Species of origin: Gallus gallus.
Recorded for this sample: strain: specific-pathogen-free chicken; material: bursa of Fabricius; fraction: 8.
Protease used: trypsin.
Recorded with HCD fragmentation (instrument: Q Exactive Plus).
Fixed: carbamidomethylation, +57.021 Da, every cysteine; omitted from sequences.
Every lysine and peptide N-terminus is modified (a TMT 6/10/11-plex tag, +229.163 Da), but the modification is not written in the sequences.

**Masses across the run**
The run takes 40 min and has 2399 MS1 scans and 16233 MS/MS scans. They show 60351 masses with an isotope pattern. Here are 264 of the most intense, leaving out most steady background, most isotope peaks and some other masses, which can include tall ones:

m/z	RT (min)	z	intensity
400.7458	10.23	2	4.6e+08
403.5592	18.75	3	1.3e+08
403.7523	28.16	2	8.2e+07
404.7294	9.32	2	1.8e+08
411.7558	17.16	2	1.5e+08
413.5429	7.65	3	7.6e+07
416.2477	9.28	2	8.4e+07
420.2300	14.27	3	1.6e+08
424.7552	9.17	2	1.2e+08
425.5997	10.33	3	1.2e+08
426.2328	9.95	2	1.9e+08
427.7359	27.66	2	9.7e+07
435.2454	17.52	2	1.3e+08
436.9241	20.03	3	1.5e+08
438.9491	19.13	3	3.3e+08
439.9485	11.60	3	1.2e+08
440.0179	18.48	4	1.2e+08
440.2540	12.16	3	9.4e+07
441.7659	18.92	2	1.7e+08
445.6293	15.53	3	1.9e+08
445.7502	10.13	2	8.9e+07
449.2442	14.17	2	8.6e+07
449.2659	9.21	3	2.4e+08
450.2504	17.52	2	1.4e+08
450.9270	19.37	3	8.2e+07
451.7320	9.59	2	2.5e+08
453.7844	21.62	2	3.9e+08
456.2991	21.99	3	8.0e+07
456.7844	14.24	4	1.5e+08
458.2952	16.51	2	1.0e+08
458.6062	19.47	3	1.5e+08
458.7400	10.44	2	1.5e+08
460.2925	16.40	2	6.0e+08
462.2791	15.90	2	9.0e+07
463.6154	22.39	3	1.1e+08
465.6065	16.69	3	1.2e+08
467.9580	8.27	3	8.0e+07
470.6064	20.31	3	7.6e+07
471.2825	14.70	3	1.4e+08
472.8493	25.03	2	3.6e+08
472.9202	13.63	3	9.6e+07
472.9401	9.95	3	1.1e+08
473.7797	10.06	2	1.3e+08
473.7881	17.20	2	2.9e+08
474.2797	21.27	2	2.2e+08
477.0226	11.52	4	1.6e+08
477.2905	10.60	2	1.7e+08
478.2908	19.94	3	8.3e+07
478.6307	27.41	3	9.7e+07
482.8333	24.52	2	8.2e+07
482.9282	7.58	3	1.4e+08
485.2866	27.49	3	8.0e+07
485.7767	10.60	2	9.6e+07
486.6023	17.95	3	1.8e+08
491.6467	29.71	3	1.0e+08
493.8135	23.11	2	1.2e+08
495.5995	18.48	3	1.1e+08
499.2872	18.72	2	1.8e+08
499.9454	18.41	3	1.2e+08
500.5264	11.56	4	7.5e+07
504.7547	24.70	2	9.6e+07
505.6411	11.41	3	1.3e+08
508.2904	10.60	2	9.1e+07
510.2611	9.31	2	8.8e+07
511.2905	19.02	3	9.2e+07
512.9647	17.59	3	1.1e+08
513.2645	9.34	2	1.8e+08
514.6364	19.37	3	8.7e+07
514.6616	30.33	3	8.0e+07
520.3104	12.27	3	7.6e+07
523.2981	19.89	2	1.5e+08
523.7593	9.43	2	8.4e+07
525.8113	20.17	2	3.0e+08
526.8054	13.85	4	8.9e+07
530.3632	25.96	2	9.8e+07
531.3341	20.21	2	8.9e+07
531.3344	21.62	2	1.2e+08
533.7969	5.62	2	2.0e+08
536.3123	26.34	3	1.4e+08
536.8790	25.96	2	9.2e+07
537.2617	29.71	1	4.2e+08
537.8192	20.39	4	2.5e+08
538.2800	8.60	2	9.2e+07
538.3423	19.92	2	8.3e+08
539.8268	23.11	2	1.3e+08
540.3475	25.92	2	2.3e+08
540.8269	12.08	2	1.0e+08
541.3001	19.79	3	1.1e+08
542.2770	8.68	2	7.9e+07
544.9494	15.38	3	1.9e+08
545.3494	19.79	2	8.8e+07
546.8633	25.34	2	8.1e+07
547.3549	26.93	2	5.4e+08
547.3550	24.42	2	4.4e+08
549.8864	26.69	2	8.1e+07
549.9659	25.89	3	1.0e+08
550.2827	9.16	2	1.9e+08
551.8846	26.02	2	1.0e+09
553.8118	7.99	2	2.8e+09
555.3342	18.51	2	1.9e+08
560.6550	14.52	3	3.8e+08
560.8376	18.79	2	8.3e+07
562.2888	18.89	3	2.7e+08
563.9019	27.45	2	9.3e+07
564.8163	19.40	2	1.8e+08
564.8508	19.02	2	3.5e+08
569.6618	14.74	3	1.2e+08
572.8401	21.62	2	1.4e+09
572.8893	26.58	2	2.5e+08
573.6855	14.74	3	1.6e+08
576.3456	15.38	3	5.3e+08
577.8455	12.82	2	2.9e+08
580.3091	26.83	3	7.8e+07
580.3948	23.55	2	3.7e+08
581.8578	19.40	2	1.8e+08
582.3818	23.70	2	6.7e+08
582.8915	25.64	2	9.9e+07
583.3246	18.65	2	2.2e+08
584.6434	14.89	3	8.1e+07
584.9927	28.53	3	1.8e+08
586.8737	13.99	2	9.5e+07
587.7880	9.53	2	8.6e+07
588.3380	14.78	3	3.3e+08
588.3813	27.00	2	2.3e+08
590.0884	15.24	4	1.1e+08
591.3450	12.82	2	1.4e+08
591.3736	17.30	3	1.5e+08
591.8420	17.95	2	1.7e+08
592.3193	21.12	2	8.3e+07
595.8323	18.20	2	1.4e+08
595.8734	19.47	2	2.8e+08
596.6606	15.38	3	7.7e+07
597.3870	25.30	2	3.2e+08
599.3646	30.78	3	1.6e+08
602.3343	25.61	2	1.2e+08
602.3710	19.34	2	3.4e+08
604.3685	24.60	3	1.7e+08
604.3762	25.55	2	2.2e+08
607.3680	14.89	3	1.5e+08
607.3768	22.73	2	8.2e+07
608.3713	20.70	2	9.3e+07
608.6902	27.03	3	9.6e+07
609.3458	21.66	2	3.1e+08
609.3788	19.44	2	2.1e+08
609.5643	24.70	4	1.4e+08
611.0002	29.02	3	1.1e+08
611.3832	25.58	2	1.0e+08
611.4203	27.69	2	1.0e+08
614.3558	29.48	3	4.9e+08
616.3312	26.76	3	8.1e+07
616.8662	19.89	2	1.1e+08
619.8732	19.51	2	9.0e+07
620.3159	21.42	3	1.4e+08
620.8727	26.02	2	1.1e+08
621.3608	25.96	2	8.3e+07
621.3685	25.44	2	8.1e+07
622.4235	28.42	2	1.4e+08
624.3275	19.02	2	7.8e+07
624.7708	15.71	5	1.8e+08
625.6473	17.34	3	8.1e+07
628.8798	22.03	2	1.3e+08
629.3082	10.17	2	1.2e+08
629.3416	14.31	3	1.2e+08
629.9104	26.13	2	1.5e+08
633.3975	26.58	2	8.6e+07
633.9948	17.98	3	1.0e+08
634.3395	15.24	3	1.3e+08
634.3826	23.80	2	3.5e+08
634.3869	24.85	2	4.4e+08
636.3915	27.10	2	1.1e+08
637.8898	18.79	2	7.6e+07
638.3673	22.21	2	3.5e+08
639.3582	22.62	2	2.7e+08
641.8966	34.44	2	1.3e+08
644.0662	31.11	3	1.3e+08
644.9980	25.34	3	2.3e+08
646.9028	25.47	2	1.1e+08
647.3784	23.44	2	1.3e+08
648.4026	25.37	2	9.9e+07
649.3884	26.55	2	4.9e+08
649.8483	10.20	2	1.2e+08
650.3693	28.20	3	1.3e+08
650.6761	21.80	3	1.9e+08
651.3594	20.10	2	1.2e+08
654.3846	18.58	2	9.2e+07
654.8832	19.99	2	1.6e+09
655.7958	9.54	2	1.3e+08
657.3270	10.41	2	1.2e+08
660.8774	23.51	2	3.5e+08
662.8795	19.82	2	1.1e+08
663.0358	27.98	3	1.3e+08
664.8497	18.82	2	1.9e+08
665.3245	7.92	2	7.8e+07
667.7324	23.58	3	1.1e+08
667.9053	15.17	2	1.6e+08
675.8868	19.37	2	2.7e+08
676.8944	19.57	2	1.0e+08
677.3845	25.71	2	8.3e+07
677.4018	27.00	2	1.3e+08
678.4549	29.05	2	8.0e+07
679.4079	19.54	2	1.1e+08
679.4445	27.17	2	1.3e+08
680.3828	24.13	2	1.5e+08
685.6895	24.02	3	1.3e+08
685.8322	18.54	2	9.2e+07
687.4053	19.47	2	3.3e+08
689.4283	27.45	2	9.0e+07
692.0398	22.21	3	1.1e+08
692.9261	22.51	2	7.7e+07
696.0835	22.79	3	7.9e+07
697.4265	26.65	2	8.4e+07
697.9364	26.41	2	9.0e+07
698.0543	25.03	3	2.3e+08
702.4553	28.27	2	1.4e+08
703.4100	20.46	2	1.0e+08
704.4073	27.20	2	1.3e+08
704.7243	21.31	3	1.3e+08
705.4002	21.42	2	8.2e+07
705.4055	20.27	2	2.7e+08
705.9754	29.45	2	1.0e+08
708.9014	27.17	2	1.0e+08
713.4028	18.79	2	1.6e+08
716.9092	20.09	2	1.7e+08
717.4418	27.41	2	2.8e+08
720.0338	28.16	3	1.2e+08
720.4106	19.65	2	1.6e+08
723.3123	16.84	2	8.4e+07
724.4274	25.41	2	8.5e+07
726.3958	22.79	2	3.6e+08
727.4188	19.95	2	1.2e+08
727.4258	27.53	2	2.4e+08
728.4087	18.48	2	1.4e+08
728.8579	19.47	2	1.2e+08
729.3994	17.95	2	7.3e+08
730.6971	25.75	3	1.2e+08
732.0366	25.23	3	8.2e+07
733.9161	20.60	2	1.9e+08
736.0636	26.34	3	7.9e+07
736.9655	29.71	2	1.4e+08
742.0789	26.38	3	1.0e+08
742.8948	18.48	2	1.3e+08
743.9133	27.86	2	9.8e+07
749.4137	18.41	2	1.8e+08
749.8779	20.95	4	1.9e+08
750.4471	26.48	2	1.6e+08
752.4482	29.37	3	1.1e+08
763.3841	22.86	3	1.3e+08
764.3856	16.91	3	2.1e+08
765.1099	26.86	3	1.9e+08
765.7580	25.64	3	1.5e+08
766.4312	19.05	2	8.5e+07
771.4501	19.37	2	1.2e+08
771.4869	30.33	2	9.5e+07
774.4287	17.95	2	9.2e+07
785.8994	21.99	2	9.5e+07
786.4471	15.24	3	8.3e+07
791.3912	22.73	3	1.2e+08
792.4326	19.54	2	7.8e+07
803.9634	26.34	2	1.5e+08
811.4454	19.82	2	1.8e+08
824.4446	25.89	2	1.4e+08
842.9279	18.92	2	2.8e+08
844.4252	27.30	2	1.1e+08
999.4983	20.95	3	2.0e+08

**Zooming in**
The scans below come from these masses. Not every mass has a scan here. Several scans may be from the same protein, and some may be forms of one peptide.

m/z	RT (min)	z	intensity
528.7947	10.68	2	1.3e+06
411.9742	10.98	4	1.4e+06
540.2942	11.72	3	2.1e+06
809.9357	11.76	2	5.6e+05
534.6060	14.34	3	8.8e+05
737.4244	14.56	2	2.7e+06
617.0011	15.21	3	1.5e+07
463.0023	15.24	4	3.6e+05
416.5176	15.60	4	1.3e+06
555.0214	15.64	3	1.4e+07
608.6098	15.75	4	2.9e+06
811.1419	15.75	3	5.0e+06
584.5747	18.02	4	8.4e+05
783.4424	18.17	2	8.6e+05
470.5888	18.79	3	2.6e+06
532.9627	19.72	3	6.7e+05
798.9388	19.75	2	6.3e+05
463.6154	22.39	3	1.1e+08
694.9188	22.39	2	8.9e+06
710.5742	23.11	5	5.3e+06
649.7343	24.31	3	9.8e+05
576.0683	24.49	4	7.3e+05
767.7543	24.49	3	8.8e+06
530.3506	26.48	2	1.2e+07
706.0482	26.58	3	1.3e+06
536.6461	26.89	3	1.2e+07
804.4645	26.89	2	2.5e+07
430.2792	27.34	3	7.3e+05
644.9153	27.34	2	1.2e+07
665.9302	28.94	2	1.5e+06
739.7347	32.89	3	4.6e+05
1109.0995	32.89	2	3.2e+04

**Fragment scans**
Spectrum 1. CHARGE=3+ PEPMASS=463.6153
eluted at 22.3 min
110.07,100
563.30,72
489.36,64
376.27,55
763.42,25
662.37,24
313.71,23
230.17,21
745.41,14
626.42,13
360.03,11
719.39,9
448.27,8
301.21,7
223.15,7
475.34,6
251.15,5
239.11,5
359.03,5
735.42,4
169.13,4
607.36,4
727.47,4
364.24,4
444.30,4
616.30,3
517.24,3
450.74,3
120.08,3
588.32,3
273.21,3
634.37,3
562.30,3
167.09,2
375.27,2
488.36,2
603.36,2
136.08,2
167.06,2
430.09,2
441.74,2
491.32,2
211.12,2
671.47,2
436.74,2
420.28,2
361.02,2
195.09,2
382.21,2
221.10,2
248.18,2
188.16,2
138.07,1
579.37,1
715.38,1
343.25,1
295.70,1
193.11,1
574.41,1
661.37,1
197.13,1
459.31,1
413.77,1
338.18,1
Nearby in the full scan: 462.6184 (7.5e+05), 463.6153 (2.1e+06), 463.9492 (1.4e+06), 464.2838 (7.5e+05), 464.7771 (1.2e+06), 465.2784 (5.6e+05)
What it could be:
1. AFDVTHLK, 99%
Fragment ions:
- imm H, 110.07
- imm F, 120.08
- internal TH-CO, 211.12
- internal TH-H2O, 221.10
- internal HL-CO, 223.15
- intact tag, 230.17
- internal TH, 239.11
- internal HL, 251.15
- a1+, 273.21
- b1+, 301.21
- y3++, 313.71
- internal VTH, 338.18
- y4++, 364.24
- y1+, 376.27
- y5++, 413.77
- a2+, 420.28
- b6-H2O++, 441.74
- b2+, 448.27
- b6++, 450.74
- y2+, 489.36
- b3+, 563.30
- y3+, 626.42
- a4+, 634.37
- b4+, 662.37
- y4+, 727.47
- a5+, 735.42
- b5-H2O+, 745.41
- b5+, 763.42

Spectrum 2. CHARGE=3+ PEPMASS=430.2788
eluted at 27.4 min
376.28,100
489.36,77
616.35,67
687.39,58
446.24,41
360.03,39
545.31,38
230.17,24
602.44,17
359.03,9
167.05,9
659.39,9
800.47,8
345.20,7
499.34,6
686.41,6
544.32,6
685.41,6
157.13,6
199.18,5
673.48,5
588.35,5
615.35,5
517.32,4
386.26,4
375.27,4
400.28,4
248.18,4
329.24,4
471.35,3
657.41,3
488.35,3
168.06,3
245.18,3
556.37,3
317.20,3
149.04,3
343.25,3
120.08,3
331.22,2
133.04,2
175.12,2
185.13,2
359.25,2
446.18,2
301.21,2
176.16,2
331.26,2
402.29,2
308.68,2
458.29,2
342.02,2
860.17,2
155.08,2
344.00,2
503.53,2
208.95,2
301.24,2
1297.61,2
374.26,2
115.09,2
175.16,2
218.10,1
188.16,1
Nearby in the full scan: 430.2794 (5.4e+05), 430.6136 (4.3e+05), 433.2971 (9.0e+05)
What it could be:
1. TDVAALLK, 99%
Fragment ions:
- internal AL-CO, 157.13
- internal AL, 185.13
- intact tag, 230.17
- y2++, 245.18
- b1+, 331.22
- y1-NH3+, 359.25
- y1+, 376.28
- b2+, 446.24
- y2-H2O+, 471.35
- y2+, 489.36
- a3+, 517.32
- b3+, 545.31
- a4+, 588.35
- y3+, 602.44
- b4+, 616.35
- a5+, 659.39
- y4+, 673.48
- b5+, 687.39
- b6+, 800.47

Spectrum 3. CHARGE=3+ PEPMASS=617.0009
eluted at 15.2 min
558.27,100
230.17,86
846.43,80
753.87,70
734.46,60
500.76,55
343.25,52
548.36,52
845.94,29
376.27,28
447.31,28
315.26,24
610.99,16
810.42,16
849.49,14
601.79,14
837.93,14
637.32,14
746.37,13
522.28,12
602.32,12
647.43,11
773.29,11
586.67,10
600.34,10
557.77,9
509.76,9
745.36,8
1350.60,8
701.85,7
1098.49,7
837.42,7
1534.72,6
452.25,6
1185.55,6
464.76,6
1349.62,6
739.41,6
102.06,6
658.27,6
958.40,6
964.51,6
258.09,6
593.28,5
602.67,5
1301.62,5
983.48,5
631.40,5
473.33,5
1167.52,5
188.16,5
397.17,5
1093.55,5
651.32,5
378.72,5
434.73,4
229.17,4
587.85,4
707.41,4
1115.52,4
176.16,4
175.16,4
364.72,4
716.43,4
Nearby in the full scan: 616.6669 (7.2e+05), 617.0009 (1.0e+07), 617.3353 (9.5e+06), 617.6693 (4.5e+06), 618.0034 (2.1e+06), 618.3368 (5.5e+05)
What it could be:
1. LPCREDDSVTAK, 99%
Fragment ions:
- imm E, 102.06
- intact tag, 230.17
- internal PC, 258.09
- a1+, 315.26
- b1+, 343.25
- y1+, 376.27
- b4++, 378.72
- b5-NH3++, 434.73
- y2+, 447.31
- b6++, 500.76
- y3+, 548.36
- b7++, 558.27
- b8-NH3++, 593.28
- b3+, 600.34
- b8++, 601.79
- p-H2O+++, 610.99
- y4+, 647.43
- b9++, 651.32
- b10++, 701.85
- y5+, 734.46
- b4-NH3+, 739.41
- y11-NH3++, 745.36
- y11++, 753.87
- internal PCREDD, 773.29
- y6+, 849.49
- y7+, 964.51
- b6-NH3+, 983.48
- y8+, 1093.55
- b8-NH3+, 1185.55

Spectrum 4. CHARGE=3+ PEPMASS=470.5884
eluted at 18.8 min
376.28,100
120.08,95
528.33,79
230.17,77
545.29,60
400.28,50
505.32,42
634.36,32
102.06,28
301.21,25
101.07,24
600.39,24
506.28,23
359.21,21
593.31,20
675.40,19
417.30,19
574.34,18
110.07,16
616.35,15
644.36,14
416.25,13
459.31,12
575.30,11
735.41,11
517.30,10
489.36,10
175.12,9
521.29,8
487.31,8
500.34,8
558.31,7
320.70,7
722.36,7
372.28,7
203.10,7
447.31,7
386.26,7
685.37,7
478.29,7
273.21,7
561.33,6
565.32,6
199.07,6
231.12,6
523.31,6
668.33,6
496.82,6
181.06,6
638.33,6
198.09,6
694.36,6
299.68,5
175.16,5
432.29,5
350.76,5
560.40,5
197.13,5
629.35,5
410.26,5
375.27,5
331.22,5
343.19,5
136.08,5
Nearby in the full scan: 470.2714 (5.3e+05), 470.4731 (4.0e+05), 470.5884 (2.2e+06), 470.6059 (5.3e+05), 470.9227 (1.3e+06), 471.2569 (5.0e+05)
What it could be:
1. WEVQDM(ox)K, 80%
Fragment ions:
- imm Q, 101.07
- imm E, 102.06
- intact tag, 230.17
- y1+, 376.28
- b1+, 416.25
- y2-CH4SO+, 459.31
- a2+, 517.30
- y2+, 523.31
- b2+, 545.29
- y3-CH4SO+, 574.34
- y3+, 638.33
- b3+, 644.36

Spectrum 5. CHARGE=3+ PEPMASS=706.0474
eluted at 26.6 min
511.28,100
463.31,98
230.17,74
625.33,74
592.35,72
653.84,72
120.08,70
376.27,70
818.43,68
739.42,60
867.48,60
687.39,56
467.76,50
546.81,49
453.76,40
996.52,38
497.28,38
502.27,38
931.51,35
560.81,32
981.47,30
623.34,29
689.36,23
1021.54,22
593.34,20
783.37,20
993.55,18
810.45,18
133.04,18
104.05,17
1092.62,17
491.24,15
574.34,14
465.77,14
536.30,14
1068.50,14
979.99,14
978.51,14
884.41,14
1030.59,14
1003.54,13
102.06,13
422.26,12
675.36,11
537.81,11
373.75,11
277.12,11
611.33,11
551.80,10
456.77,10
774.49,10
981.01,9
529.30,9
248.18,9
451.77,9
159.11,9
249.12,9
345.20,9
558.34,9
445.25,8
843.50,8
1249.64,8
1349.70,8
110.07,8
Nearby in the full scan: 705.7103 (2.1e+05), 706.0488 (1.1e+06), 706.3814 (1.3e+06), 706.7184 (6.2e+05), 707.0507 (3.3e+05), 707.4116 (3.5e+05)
What it could be: unknown

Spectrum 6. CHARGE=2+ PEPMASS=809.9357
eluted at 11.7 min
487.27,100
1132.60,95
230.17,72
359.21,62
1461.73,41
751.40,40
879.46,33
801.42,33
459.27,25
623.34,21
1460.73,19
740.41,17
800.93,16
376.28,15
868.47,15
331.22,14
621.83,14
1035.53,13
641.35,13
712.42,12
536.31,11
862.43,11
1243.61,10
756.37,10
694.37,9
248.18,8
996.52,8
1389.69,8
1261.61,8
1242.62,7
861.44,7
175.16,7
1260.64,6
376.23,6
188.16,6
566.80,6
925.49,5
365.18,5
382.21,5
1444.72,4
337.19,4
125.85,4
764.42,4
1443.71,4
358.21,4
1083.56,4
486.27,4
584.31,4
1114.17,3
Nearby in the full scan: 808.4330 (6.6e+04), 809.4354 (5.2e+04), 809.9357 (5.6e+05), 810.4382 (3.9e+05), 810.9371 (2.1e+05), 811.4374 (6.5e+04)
What it could be:
1. EQPGVQGASCK, 99%
Fragment ions:
- intact tag, 230.17
- a1+, 331.22
- b1+, 359.21
- y1+, 376.28
- internal QPGV, 382.21
- a2+, 459.27
- b2+, 487.27
- y2+, 536.31
- y9++, 566.80
- b3+, 584.31
- y10-H2O++, 621.83
- y3+, 623.34
- b4+, 641.35
- y4+, 694.37
- a5+, 712.42
- b5+, 740.41
- y5+, 751.40
- p-H2O++, 800.93
- p-NH3++, 801.42
- y6-H2O+, 861.44
- y6-NH3+, 862.43
- b6+, 868.47
- y6+, 879.46
- b7+, 925.49
- b8+, 996.52
- y8+, 1035.53
- b9+, 1083.56
- y9+, 1132.60
- b10+, 1243.61
- y10+, 1260.64

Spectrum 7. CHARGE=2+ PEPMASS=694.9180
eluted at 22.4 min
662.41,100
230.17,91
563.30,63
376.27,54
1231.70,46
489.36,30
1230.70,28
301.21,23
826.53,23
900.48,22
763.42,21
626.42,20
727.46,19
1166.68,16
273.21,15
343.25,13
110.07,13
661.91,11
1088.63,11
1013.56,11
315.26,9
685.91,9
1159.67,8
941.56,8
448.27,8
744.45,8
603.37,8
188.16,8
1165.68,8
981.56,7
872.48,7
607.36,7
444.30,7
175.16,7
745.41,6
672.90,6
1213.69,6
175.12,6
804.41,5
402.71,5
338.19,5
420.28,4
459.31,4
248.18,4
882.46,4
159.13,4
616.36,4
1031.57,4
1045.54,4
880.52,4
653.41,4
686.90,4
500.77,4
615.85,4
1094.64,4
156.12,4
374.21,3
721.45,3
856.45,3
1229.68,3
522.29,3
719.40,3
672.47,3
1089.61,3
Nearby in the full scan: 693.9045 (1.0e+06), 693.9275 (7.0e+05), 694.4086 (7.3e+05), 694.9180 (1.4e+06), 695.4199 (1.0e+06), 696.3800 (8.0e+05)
The same neutral mass as scan 1, in a different charge state and at about the same time. Shared peaks include that scan's b1+, b2+, b3+, b5+, y1+, y2+, y3+ and y4+.
What it could be:
1. AFDVTHLK, 99%
Fragment ions:
- imm H, 110.07
- intact tag, 230.17
- a1+, 273.21
- b1+, 301.21
- y1+, 376.27
- a2+, 420.28
- b2+, 448.27
- y2+, 489.36
- b3+, 563.30
- y3+, 626.42
- p-H2O++, 685.91
- y4+, 727.46
- b5+, 763.42
- y5+, 826.53
- a6+, 872.48
- b6+, 900.48
- y6+, 941.56
- b7+, 1013.56
- y7+, 1088.63

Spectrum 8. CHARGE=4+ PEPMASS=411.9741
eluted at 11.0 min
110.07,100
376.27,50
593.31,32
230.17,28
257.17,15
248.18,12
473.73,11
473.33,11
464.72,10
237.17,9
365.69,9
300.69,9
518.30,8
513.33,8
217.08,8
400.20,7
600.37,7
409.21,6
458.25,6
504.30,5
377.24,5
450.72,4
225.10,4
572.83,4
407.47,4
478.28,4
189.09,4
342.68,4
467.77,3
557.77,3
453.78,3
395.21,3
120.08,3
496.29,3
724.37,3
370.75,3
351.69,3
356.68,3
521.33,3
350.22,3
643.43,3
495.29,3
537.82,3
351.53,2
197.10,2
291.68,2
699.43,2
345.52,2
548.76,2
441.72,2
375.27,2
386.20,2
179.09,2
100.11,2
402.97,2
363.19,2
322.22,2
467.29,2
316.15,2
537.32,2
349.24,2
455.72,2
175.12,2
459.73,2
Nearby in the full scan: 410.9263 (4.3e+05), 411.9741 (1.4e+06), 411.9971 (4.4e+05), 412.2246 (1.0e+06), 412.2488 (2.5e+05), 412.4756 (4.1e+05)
What it could be:
1. FTDHSEVSHK, 99%
Fragment ions:
- imm H, 110.07
- imm F, 120.08
- internal TD-CO, 189.09
- internal HS-CO, 197.10
- internal TD, 217.08
- internal HS, 225.10
- intact tag, 230.17
- y2++, 257.17
- y3-H2O++, 291.68
- y3++, 300.69
- internal SEV, 316.15
- a1+, 349.24
- y4++, 350.22
- y7+++, 351.53
- b4-H2O++, 356.68
- b4++, 365.69
- y1+, 376.27
- b1+, 377.24
- b5-H2O++, 400.20
- p-H2O++++, 407.47
- b5++, 409.21
- y6++, 458.25
- b6-H2O++, 464.72
- b6++, 473.73
- b2+, 478.28
- y2+, 513.33
- b8-H2O++, 557.77
- b3+, 593.31
- y3+, 600.37
- y4+, 699.43

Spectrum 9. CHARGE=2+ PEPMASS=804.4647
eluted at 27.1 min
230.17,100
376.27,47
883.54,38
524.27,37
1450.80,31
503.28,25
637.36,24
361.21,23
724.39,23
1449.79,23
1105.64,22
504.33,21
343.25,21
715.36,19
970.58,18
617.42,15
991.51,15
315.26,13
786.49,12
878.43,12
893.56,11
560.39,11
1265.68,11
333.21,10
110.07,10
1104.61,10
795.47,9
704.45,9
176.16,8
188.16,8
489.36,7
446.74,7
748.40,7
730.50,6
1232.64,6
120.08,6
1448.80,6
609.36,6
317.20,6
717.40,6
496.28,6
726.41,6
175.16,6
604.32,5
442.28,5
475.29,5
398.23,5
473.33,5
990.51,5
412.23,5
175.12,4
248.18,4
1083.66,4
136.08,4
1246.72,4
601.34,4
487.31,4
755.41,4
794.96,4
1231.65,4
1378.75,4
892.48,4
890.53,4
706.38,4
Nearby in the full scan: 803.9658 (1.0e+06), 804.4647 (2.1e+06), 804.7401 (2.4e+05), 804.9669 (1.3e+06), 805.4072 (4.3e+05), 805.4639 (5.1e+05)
What it could be:
1. ICPDYIIQK, 99%
Fragment ions:
- imm Y, 136.08
- intact tag, 230.17
- a1+, 315.26
- b1+, 343.25
- y1+, 376.27
- a2+, 475.29
- y2-NH3+, 487.31
- y6-NH3++, 496.28
- b2+, 503.28
- y2+, 504.33
- y3+, 617.42
- b4+, 715.36
- y4+, 730.50
- p-H2O++, 795.47
- b5+, 878.43
- y5+, 893.56
- b6+, 991.51
- y7+, 1105.64
- b8+, 1232.64
- y8+, 1265.68
Likely interfering peptide: SADTLWSIQK, charge 2, m/z 803.97; its peaks: b4+ 604.32, y4+ 704.45, b5+ 717.40, y5+ 890.53, b7+ 990.51, b9+ 1231.65

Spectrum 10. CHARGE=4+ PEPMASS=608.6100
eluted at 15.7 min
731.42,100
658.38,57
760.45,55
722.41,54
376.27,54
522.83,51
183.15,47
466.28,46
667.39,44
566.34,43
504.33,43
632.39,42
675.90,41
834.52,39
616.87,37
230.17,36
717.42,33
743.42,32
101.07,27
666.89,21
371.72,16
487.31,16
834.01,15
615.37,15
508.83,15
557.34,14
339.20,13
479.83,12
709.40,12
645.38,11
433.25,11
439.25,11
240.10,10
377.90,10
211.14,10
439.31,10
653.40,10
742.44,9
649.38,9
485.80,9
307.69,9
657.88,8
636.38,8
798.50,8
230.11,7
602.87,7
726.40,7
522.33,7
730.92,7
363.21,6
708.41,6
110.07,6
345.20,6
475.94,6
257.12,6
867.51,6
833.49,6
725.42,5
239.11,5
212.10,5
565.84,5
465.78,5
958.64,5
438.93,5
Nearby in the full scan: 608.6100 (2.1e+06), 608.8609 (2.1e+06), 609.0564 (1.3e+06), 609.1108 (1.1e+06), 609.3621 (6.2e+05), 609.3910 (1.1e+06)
What it could be:
1. DKTQISTTQPIQQQK, 99%
Fragment ions:
- imm Q, 101.07
- internal PI-CO, 183.15
- internal PI, 211.14
- internal TQ-H2O, 212.10
- internal TQ, 230.11
- intact tag, 230.17
- internal QQ, 257.12
- internal QPI, 339.20
- b1+, 345.20
- y1+, 376.27
- b4++, 466.28
- y6++, 485.80
- y2-NH3+, 487.31
- y2+, 504.33
- b5++, 522.83
- b6-H2O++, 557.34
- b6++, 566.34
- y3-NH3+, 615.37
- b7++, 616.87
- y3+, 632.39
- b8-H2O++, 658.38
- b8++, 667.39
- b9-H2O++, 722.41
- b9++, 731.42
- y4-H2O+, 742.44
- y4-NH3+, 743.42
- y4+, 760.45

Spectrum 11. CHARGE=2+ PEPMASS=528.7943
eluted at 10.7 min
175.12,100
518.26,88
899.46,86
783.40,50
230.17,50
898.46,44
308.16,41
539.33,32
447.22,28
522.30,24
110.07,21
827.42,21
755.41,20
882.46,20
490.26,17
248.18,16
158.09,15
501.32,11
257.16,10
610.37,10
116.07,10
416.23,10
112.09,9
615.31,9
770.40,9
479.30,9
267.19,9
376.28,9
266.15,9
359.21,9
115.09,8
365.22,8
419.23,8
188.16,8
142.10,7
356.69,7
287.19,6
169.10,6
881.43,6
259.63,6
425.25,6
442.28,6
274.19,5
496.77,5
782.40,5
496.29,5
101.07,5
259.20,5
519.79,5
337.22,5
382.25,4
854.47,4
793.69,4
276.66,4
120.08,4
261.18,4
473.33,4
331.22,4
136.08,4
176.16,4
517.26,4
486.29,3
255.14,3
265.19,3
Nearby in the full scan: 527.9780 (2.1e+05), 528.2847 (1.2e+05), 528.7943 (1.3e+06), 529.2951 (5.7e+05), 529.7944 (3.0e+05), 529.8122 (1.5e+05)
What it could be:
1. GCAVPPAR, 20%
2. GCAPVPAR, 20%
These differ by one swap of neighbours.
Fragment ions, taking the likeliest candidate:
- imm R-NH3, 112.09
- y1-NH3+, 158.09
- y1+, 175.12
- intact tag, 230.17
- a1+, 259.20
- internal PPA, 266.15
- b1+, 287.19
- internal AVPP, 365.22
- a2+, 419.23
- b2+, 447.22
- a3+, 490.26
- b3+, 518.26
- p-H2O++, 519.79
- y5-NH3+, 522.30
- y5+, 539.33
- y6+, 610.37
- y7+, 770.40

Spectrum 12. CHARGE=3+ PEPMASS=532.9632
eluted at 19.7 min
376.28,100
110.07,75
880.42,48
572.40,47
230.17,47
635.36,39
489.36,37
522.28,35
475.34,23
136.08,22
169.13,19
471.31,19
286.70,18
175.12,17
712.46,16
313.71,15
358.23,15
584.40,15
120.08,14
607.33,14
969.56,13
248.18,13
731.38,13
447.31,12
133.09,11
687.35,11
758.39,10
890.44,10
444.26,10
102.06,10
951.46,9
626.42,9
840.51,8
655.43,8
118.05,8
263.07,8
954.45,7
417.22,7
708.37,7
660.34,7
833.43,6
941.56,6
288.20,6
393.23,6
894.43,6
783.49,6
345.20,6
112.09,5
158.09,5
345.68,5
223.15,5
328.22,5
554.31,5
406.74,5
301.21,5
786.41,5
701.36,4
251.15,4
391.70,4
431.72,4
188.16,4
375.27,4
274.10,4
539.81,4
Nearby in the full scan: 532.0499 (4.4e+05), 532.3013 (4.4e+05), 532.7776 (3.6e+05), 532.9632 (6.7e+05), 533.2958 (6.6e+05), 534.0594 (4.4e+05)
What it could be:
1. YEIM(ox)DGAPVK, 99%
Fragment ions:
- imm E, 102.06
- imm Y, 136.08
- intact tag, 230.17
- y3++, 286.70
- y1+, 376.28
- b1+, 393.23
- y2+, 475.34
- b2+, 522.28
- y3+, 572.40
- b3+, 635.36
- b5-CH4SO+, 833.43
- b6-CH4SO+, 890.44
- b6+, 954.45

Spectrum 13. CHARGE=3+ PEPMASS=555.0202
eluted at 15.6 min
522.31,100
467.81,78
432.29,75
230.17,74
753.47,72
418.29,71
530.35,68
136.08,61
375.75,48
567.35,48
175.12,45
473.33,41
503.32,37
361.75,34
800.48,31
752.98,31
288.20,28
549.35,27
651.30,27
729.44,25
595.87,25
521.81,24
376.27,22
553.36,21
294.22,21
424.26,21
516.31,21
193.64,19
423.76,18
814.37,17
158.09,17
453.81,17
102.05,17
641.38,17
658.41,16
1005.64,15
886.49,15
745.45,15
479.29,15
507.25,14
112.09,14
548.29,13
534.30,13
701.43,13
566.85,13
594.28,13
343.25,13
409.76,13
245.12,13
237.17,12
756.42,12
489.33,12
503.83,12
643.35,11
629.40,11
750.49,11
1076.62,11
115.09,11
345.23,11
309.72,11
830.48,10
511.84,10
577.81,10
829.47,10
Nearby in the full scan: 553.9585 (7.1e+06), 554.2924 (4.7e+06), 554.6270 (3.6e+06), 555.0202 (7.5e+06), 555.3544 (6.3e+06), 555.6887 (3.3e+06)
What it could be:
1. KYIAAQGPK, 99%
Fragment ions:
- imm Y, 136.08
- intact tag, 230.17
- y2++, 237.17
- b1++, 294.22
- b2++, 375.75
- y1+, 376.27
- b3++, 432.29
- b4++, 467.81
- y2+, 473.33
- b5++, 503.32
- y3+, 530.35
- p-NH3+++, 549.35
- b6++, 567.35
- b7++, 595.87
- y4-NH3+, 641.38
- y4+, 658.41
- y5+, 729.44
- b2+, 750.49
- y6+, 800.48
- b5+, 1005.64
- y8+, 1076.62

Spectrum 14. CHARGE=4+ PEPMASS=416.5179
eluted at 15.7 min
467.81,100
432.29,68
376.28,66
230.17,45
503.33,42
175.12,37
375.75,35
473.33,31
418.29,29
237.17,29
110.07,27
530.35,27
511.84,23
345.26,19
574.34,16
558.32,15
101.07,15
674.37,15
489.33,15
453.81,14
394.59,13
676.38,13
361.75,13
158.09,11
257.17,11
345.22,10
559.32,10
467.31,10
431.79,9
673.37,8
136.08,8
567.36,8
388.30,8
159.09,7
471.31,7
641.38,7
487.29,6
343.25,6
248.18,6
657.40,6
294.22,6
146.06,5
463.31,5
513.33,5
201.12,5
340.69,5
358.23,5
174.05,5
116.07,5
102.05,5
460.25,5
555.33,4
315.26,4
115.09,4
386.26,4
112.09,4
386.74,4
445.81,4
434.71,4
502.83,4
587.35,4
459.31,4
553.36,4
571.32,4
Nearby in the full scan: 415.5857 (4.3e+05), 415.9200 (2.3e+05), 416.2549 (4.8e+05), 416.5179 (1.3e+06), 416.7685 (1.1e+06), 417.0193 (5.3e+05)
Same neutral mass as scan 13, in a different charge state and at about the same time. Recurring here: scan 13's b3++, b4++, b5++, b6++, y1+, y2+, y2++ and y3+.
What it could be:
1. KYIAAQGPK, 99%
Fragment ions:
- imm Q, 101.07
- imm Y, 136.08
- intact tag, 230.17
- y2++, 237.17
- b1++, 294.22
- b2++, 375.75
- y1+, 376.28
- b3++, 432.29
- b4++, 467.81
- y2+, 473.33
- b5++, 503.33
- y3+, 530.35
- b6++, 567.36
- b7-NH3++, 587.35
- y4-NH3+, 641.38

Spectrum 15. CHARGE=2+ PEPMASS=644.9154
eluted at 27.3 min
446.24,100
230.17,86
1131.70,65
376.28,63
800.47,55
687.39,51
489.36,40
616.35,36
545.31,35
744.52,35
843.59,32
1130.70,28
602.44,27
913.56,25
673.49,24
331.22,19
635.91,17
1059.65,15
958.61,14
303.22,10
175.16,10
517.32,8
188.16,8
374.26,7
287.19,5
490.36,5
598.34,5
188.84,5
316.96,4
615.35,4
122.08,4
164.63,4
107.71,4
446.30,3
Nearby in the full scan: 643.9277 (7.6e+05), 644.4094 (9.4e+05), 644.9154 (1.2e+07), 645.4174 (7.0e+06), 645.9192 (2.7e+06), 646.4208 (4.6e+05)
The same neutral mass as scan 2, at another charge and at about the same time. The peaks in common include that scan's b3+, b4+, b5+, b6+, y1+, y2+, y3+ and y4+.
What it could be:
1. TDVAALLK, 99%
Fragment ions:
- intact tag, 230.17
- a1+, 303.22
- b1+, 331.22
- y1+, 376.28
- b2+, 446.24
- y2+, 489.36
- a3+, 517.32
- b3+, 545.31
- b4-H2O+, 598.34
- y3+, 602.44
- b4+, 616.35
- p-H2O++, 635.91
- y4+, 673.49
- b5+, 687.39
- y5+, 744.52
- b6+, 800.47
- y6+, 843.59
- b7+, 913.56
- y7+, 958.61

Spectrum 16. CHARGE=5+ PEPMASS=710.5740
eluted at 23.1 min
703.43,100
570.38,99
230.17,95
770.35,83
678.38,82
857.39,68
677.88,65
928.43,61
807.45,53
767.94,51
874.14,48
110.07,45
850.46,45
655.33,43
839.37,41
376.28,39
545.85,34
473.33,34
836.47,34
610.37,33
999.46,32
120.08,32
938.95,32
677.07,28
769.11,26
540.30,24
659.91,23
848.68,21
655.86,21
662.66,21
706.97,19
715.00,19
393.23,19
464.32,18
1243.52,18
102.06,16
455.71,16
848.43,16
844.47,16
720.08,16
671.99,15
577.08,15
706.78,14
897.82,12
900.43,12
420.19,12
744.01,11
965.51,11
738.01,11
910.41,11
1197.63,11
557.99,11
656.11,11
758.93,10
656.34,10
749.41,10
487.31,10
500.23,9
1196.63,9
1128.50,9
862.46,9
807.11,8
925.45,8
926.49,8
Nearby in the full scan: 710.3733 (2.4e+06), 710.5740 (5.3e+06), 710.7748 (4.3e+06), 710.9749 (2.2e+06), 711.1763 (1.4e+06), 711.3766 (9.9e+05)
What it could be:
1. YFDDSAAEDFEKHESVEYKPPK isolated at M+1, 99%
Fragment ions:
- imm E, 102.06
- imm H, 110.07
- imm F, 120.08
- intact tag, 230.17
- y1+, 376.28
- b1+, 393.23
- y4++, 464.32
- y2+, 473.33
- internal EK, 487.31
- b2+, 540.30
- y5++, 545.85
- y10+++, 557.99
- y3+, 570.38
- y6++, 610.37
- b3+, 655.33
- y7++, 659.91
- b13+++, 671.99
- y11+++, 677.07
- y8++, 703.43
- p-H2O^5, 706.78
- p-NH3^5, 706.97
- b14+++, 715.00
- y12+++, 720.08
- b15+++, 744.01
- y9++, 767.94
- y13+++, 769.11
- b4+, 770.35
- y14+++, 807.45
- y10++, 836.47
- b5-H2O+, 839.37
- y15+++, 850.46
- b5+, 857.39
- y16+++, 874.14
- y17+++, 897.82
- a6+, 900.43
- b6-H2O+, 910.41
- b6+, 928.43
- b12++, 938.95
- b7+, 999.46
- b8+, 1128.50
- b9+, 1243.52

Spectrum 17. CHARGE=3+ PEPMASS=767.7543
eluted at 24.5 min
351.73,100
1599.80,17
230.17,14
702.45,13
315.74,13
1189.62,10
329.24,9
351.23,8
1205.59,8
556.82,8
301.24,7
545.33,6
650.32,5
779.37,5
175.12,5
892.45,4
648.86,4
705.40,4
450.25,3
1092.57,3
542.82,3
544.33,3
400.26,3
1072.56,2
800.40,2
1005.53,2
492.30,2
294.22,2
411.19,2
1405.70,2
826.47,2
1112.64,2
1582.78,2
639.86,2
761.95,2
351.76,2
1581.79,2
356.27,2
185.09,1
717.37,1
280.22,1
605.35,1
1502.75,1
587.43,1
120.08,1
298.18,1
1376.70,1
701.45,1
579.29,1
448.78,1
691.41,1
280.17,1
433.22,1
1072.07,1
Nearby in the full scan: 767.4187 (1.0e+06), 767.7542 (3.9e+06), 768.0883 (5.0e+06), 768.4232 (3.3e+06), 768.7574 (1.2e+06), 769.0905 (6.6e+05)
What it could be:
1. KDPPSEPSLLEAEFQR, 99%
Fragment ions:
- imm F, 120.08
- y1+, 175.12
- internal PS, 185.09
- intact tag, 230.17
- internal PSL-H2O, 280.17
- b1++, 294.22
- internal PSL, 298.18
- b2++, 351.73
- b3++, 400.26
- internal PPSE, 411.19
- y3-NH3+, 433.22
- b4++, 448.78
- y3+, 450.25
- b5++, 492.30
- b6++, 556.82
- y4+, 579.29
- b1+, 587.43
- b7++, 605.35
- b8-H2O++, 639.86
- b8++, 648.86
- y5+, 650.32
- b2+, 702.45
- b9++, 705.40
- b10++, 761.95
- y6+, 779.37
- y14++, 800.40
- b11++, 826.47
- y7+, 892.45
- y8+, 1005.53
- y9+, 1092.57
- b6+, 1112.64
- y10+, 1189.62
- y12+, 1405.70
- y13+, 1502.75
- y14-H2O+, 1581.79
- y14-NH3+, 1582.78
- y14+, 1599.80

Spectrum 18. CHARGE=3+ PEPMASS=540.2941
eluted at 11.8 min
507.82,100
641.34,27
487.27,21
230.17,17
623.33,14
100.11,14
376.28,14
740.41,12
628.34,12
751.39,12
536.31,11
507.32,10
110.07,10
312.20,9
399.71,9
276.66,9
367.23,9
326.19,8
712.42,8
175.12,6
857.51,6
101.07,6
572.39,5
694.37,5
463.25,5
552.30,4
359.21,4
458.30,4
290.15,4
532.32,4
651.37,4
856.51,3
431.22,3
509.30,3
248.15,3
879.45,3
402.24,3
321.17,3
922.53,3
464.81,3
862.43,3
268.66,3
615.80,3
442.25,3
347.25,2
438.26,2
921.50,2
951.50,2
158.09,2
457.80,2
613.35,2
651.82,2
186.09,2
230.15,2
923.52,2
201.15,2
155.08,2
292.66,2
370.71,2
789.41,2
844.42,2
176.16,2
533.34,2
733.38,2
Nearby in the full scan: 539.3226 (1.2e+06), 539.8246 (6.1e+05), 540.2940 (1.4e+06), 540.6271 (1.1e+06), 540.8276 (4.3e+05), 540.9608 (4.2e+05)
The same neutral mass as scan 6, at another charge and at about the same time. Recurring here: that scan's b4+, b5+, y1+, y2+, y3+, y4+, y5+ and y6+.
What it could be:
1. EQPGVQGASCK, 99%
Fragment ions:
- imm Q, 101.07
- intact tag, 230.17
- y2++, 268.66
- b1+, 359.21
- y1+, 376.28
- y6-H2O++, 431.22
- b2+, 487.27
- y2+, 536.31
- a4+, 613.35
- y3+, 623.33
- b4+, 641.34
- y4+, 694.37
- a5+, 712.42
- y5-H2O+, 733.38
- b5+, 740.41
- y5+, 751.39
- y6-NH3+, 862.43
- y6+, 879.45

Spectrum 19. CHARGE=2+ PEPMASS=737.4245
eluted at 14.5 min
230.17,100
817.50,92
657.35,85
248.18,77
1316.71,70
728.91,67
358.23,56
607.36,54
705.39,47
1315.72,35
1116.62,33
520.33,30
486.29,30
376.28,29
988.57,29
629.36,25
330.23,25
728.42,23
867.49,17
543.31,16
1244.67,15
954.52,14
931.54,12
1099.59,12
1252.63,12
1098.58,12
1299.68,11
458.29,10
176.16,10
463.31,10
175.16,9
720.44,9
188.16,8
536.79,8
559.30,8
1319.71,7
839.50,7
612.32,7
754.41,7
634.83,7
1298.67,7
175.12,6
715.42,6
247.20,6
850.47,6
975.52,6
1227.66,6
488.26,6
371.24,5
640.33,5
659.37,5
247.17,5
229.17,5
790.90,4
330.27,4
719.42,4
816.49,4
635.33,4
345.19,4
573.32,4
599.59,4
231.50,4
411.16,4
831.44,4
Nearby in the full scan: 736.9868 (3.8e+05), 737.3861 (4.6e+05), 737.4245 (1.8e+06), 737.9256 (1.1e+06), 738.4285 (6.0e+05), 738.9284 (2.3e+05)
What it could be:
1. QQGNPLSGSK, 99%
Fragment ions:
- intact tag, 230.17
- a1+, 330.23
- b1+, 358.23
- y1+, 376.28
- a2+, 458.29
- y2+, 463.31
- b2+, 486.29
- y3+, 520.33
- b3+, 543.31
- y4+, 607.36
- a4+, 629.36
- b4-NH3+, 640.33
- b4+, 657.35
- y5+, 720.44
- p-H2O++, 728.42
- p-NH3++, 728.91
- b5+, 754.41
- y6+, 817.50
- a6+, 839.50
- b6-NH3+, 850.47
- b6+, 867.49
- y7+, 931.54
- b7+, 954.52
- y8+, 988.57
- b9+, 1098.58
- y9-NH3+, 1099.59
- y9+, 1116.62

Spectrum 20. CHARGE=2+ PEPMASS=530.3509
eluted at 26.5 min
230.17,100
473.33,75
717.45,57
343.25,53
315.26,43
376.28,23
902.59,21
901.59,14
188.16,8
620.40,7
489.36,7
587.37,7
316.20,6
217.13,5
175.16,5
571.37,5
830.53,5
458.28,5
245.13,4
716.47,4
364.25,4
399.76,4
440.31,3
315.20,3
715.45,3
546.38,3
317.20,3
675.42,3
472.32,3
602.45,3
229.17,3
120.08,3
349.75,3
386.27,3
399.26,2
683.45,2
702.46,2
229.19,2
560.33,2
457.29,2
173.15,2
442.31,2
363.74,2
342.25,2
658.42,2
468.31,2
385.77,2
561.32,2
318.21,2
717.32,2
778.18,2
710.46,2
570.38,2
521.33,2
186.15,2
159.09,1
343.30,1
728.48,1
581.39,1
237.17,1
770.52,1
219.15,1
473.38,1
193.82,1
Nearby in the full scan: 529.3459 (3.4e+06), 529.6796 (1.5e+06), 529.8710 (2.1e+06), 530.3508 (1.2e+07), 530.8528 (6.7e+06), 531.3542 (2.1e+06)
What it could be:
1. IGGGGLK, 55%
Fragment ions:
- intact tag, 230.17
- a1+, 315.26
- b1+, 343.25
- y1+, 376.28
- b3+, 457.29
- y2+, 489.36
- y3+, 546.38
- y6+, 717.45

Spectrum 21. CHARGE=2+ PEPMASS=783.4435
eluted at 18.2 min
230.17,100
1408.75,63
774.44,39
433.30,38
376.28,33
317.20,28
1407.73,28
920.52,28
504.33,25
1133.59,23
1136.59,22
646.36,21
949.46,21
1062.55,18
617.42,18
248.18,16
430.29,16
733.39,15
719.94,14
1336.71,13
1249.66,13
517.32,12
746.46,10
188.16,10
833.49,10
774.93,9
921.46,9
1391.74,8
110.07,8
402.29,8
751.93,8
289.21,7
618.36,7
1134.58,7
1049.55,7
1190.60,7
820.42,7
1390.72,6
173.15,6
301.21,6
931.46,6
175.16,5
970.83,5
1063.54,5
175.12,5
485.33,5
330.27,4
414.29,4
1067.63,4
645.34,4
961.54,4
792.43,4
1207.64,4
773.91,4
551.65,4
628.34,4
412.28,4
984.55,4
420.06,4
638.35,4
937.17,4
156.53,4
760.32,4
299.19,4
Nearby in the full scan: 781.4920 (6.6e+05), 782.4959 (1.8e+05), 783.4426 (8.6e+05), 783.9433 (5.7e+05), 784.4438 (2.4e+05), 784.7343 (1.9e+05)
What it could be:
1. SLSESSELAGK, 99%
Fragment ions:
- intact tag, 230.17
- a1+, 289.21
- b1+, 317.20
- y1+, 376.28
- a2+, 402.29
- b2-H2O+, 412.28
- b2+, 430.29
- y2+, 433.30
- y3+, 504.33
- b3+, 517.32
- y4+, 617.42
- a4+, 618.36
- b4-H2O+, 628.34
- b4+, 646.36
- b5+, 733.39
- y5+, 746.46
- p-H2O++, 774.44
- p-NH3++, 774.93
- a6+, 792.43
- b6+, 820.42
- y6+, 833.49
- y7+, 920.52
- b7-H2O+, 931.46
- b7+, 949.46
- y8+, 1049.55
- b8+, 1062.55
- b9+, 1133.59
- y9+, 1136.59
- b10+, 1190.60
- y10+, 1249.66

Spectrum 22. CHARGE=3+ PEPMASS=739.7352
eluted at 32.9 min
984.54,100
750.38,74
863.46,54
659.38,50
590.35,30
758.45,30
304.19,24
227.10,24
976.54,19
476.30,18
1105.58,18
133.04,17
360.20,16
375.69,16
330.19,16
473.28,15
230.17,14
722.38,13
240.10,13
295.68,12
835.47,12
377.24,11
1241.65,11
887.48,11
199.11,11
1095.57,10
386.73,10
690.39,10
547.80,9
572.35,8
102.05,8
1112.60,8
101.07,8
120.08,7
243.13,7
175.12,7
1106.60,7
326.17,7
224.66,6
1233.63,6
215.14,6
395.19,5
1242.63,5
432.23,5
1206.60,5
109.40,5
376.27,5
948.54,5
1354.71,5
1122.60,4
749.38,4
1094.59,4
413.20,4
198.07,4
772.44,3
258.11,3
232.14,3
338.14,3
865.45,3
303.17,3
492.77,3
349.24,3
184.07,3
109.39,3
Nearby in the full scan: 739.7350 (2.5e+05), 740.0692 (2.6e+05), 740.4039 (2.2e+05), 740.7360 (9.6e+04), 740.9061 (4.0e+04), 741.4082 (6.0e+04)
What it could be:
1. FVNCLLEQPEVSVLGAGR, 99%
Fragment ions:
- imm Q, 101.07
- imm E, 102.05
- imm F, 120.08
- imm C(cam), 133.04
- y1+, 175.12
- internal PE-CO, 199.11
- internal LE-CO, 215.14
- internal PE, 227.10
- intact tag, 230.17
- y2+, 232.14
- internal EQ-H2O, 240.10
- internal LE, 243.13
- internal EQ, 258.11
- y3+, 303.17
- internal PEV, 326.17
- y7++, 330.19
- a1+, 349.24
- y4+, 360.20
- b1+, 377.24
- internal PEVS, 413.20
- y5+, 473.28
- b2+, 476.30
- y10++, 492.77
- y11-H2O++, 547.80
- y6+, 572.35
- b3+, 590.35
- y7+, 659.38
- a4+, 722.38
- b4+, 750.38
- y8+, 758.45
- b5+, 863.46
- y9+, 887.48
- b6+, 976.54
- y10+, 984.54
- y11-H2O+, 1094.59
- y11-NH3+, 1095.57
- b7+, 1105.58
- y11+, 1112.60
- b8+, 1233.63
- y12+, 1241.65
- y13+, 1354.71

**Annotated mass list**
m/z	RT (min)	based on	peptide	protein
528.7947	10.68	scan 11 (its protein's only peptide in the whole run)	GCAVPPAR (only a guess)	DEP domain-containing mTOR-interacting protein (F1NAC5), if the peptide is right (rests on one peptide)
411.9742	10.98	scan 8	FTDHSEVSHK	CCDC88A
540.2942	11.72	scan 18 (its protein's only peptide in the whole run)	EQPGVQGASCK	FTSJ1 (rests on one peptide)
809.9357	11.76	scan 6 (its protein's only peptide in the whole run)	EQPGVQGASCK	FTSJ1 (rests on one peptide)
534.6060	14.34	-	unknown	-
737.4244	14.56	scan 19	QQGNPLSGSK	p95 paxillin-kinase linker (Q9Y621)
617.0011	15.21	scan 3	LPCREDDSVTAK	p95 paxillin-kinase linker (Q9Y621)
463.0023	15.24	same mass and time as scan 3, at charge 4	LPCREDDSVTAK	p95 paxillin-kinase linker (Q9Y621)
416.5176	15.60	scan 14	KYIAAQGPK	PTPRC
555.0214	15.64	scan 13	KYIAAQGPK	PTPRC
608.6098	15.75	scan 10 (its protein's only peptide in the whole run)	DKTQISTTQPIQQQK	UBAP2 (rests on one peptide)
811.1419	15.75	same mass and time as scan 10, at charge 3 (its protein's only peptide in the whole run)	DKTQISTTQPIQQQK	UBAP2 (rests on one peptide)
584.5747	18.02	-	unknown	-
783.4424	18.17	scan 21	SLSESSELAGK	CCDC88A
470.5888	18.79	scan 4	WEVQDM(ox)K (uncertain)	-
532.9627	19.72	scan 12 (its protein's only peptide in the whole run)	YEIM(ox)DGAPVK	VPS26A (rests on one peptide)
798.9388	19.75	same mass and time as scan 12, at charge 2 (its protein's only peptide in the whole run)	YEIM(ox)DGAPVK	VPS26A (rests on one peptide)
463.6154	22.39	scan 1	AFDVTHLK	PTPRC
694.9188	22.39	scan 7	AFDVTHLK	PTPRC
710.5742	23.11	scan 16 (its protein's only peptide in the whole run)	YFDDSAAEDFEKHESVEYKPPK isolated at M+1	USP15 (rests on one peptide)
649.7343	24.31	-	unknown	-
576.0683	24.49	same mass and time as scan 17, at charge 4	KDPPSEPSLLEAEFQR	PTPRC
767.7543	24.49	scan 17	KDPPSEPSLLEAEFQR	PTPRC
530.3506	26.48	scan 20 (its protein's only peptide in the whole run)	IGGGGLK (uncertain)	CA4, if the peptide is right (rests on one peptide)
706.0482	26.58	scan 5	unknown	-
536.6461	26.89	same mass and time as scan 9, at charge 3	ICPDYIIQK	PTPRC
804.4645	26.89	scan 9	ICPDYIIQK	PTPRC
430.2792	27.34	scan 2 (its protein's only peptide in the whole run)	TDVAALLK	USP15 (rests on one peptide)
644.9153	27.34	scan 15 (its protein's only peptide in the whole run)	TDVAALLK	USP15 (rests on one peptide)
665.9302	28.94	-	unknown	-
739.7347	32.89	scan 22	FVNCLLEQPEVSVLGAGR	RAB3GAP1
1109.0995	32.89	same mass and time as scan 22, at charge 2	FVNCLLEQPEVSVLGAGR	RAB3GAP1

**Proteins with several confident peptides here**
- Scans 1, 7, 9, 13, 14 and 17: 4 peptides of Receptor-type tyrosine-protein phosphatase C (PTPRC, A0A8V0YFC8). These scans cover residues 654-662, 721-729, 868-883 and 1036-1043 of its 1237 residues.
- Scans 2, 15 and 16: 2 peptides of Ubiquitin carboxyl-terminal hydrolase 15 (USP15, A0A8V0YAP8). These scans cover residues 14-21 and 789-810 of its 1010 residues.
- Scans 3 and 19: 2 peptides of p95 paxillin-kinase linker (Q9Y621). These scans cover residues 120-131 and 357-366 of its 757 residues.
- Scans 8 and 21: 2 peptides of Coiled-coil domain containing 88A (CCDC88A, A0A8V0YXR5). These scans cover residues 438-447 and 1746-1756 of its 2068 residues.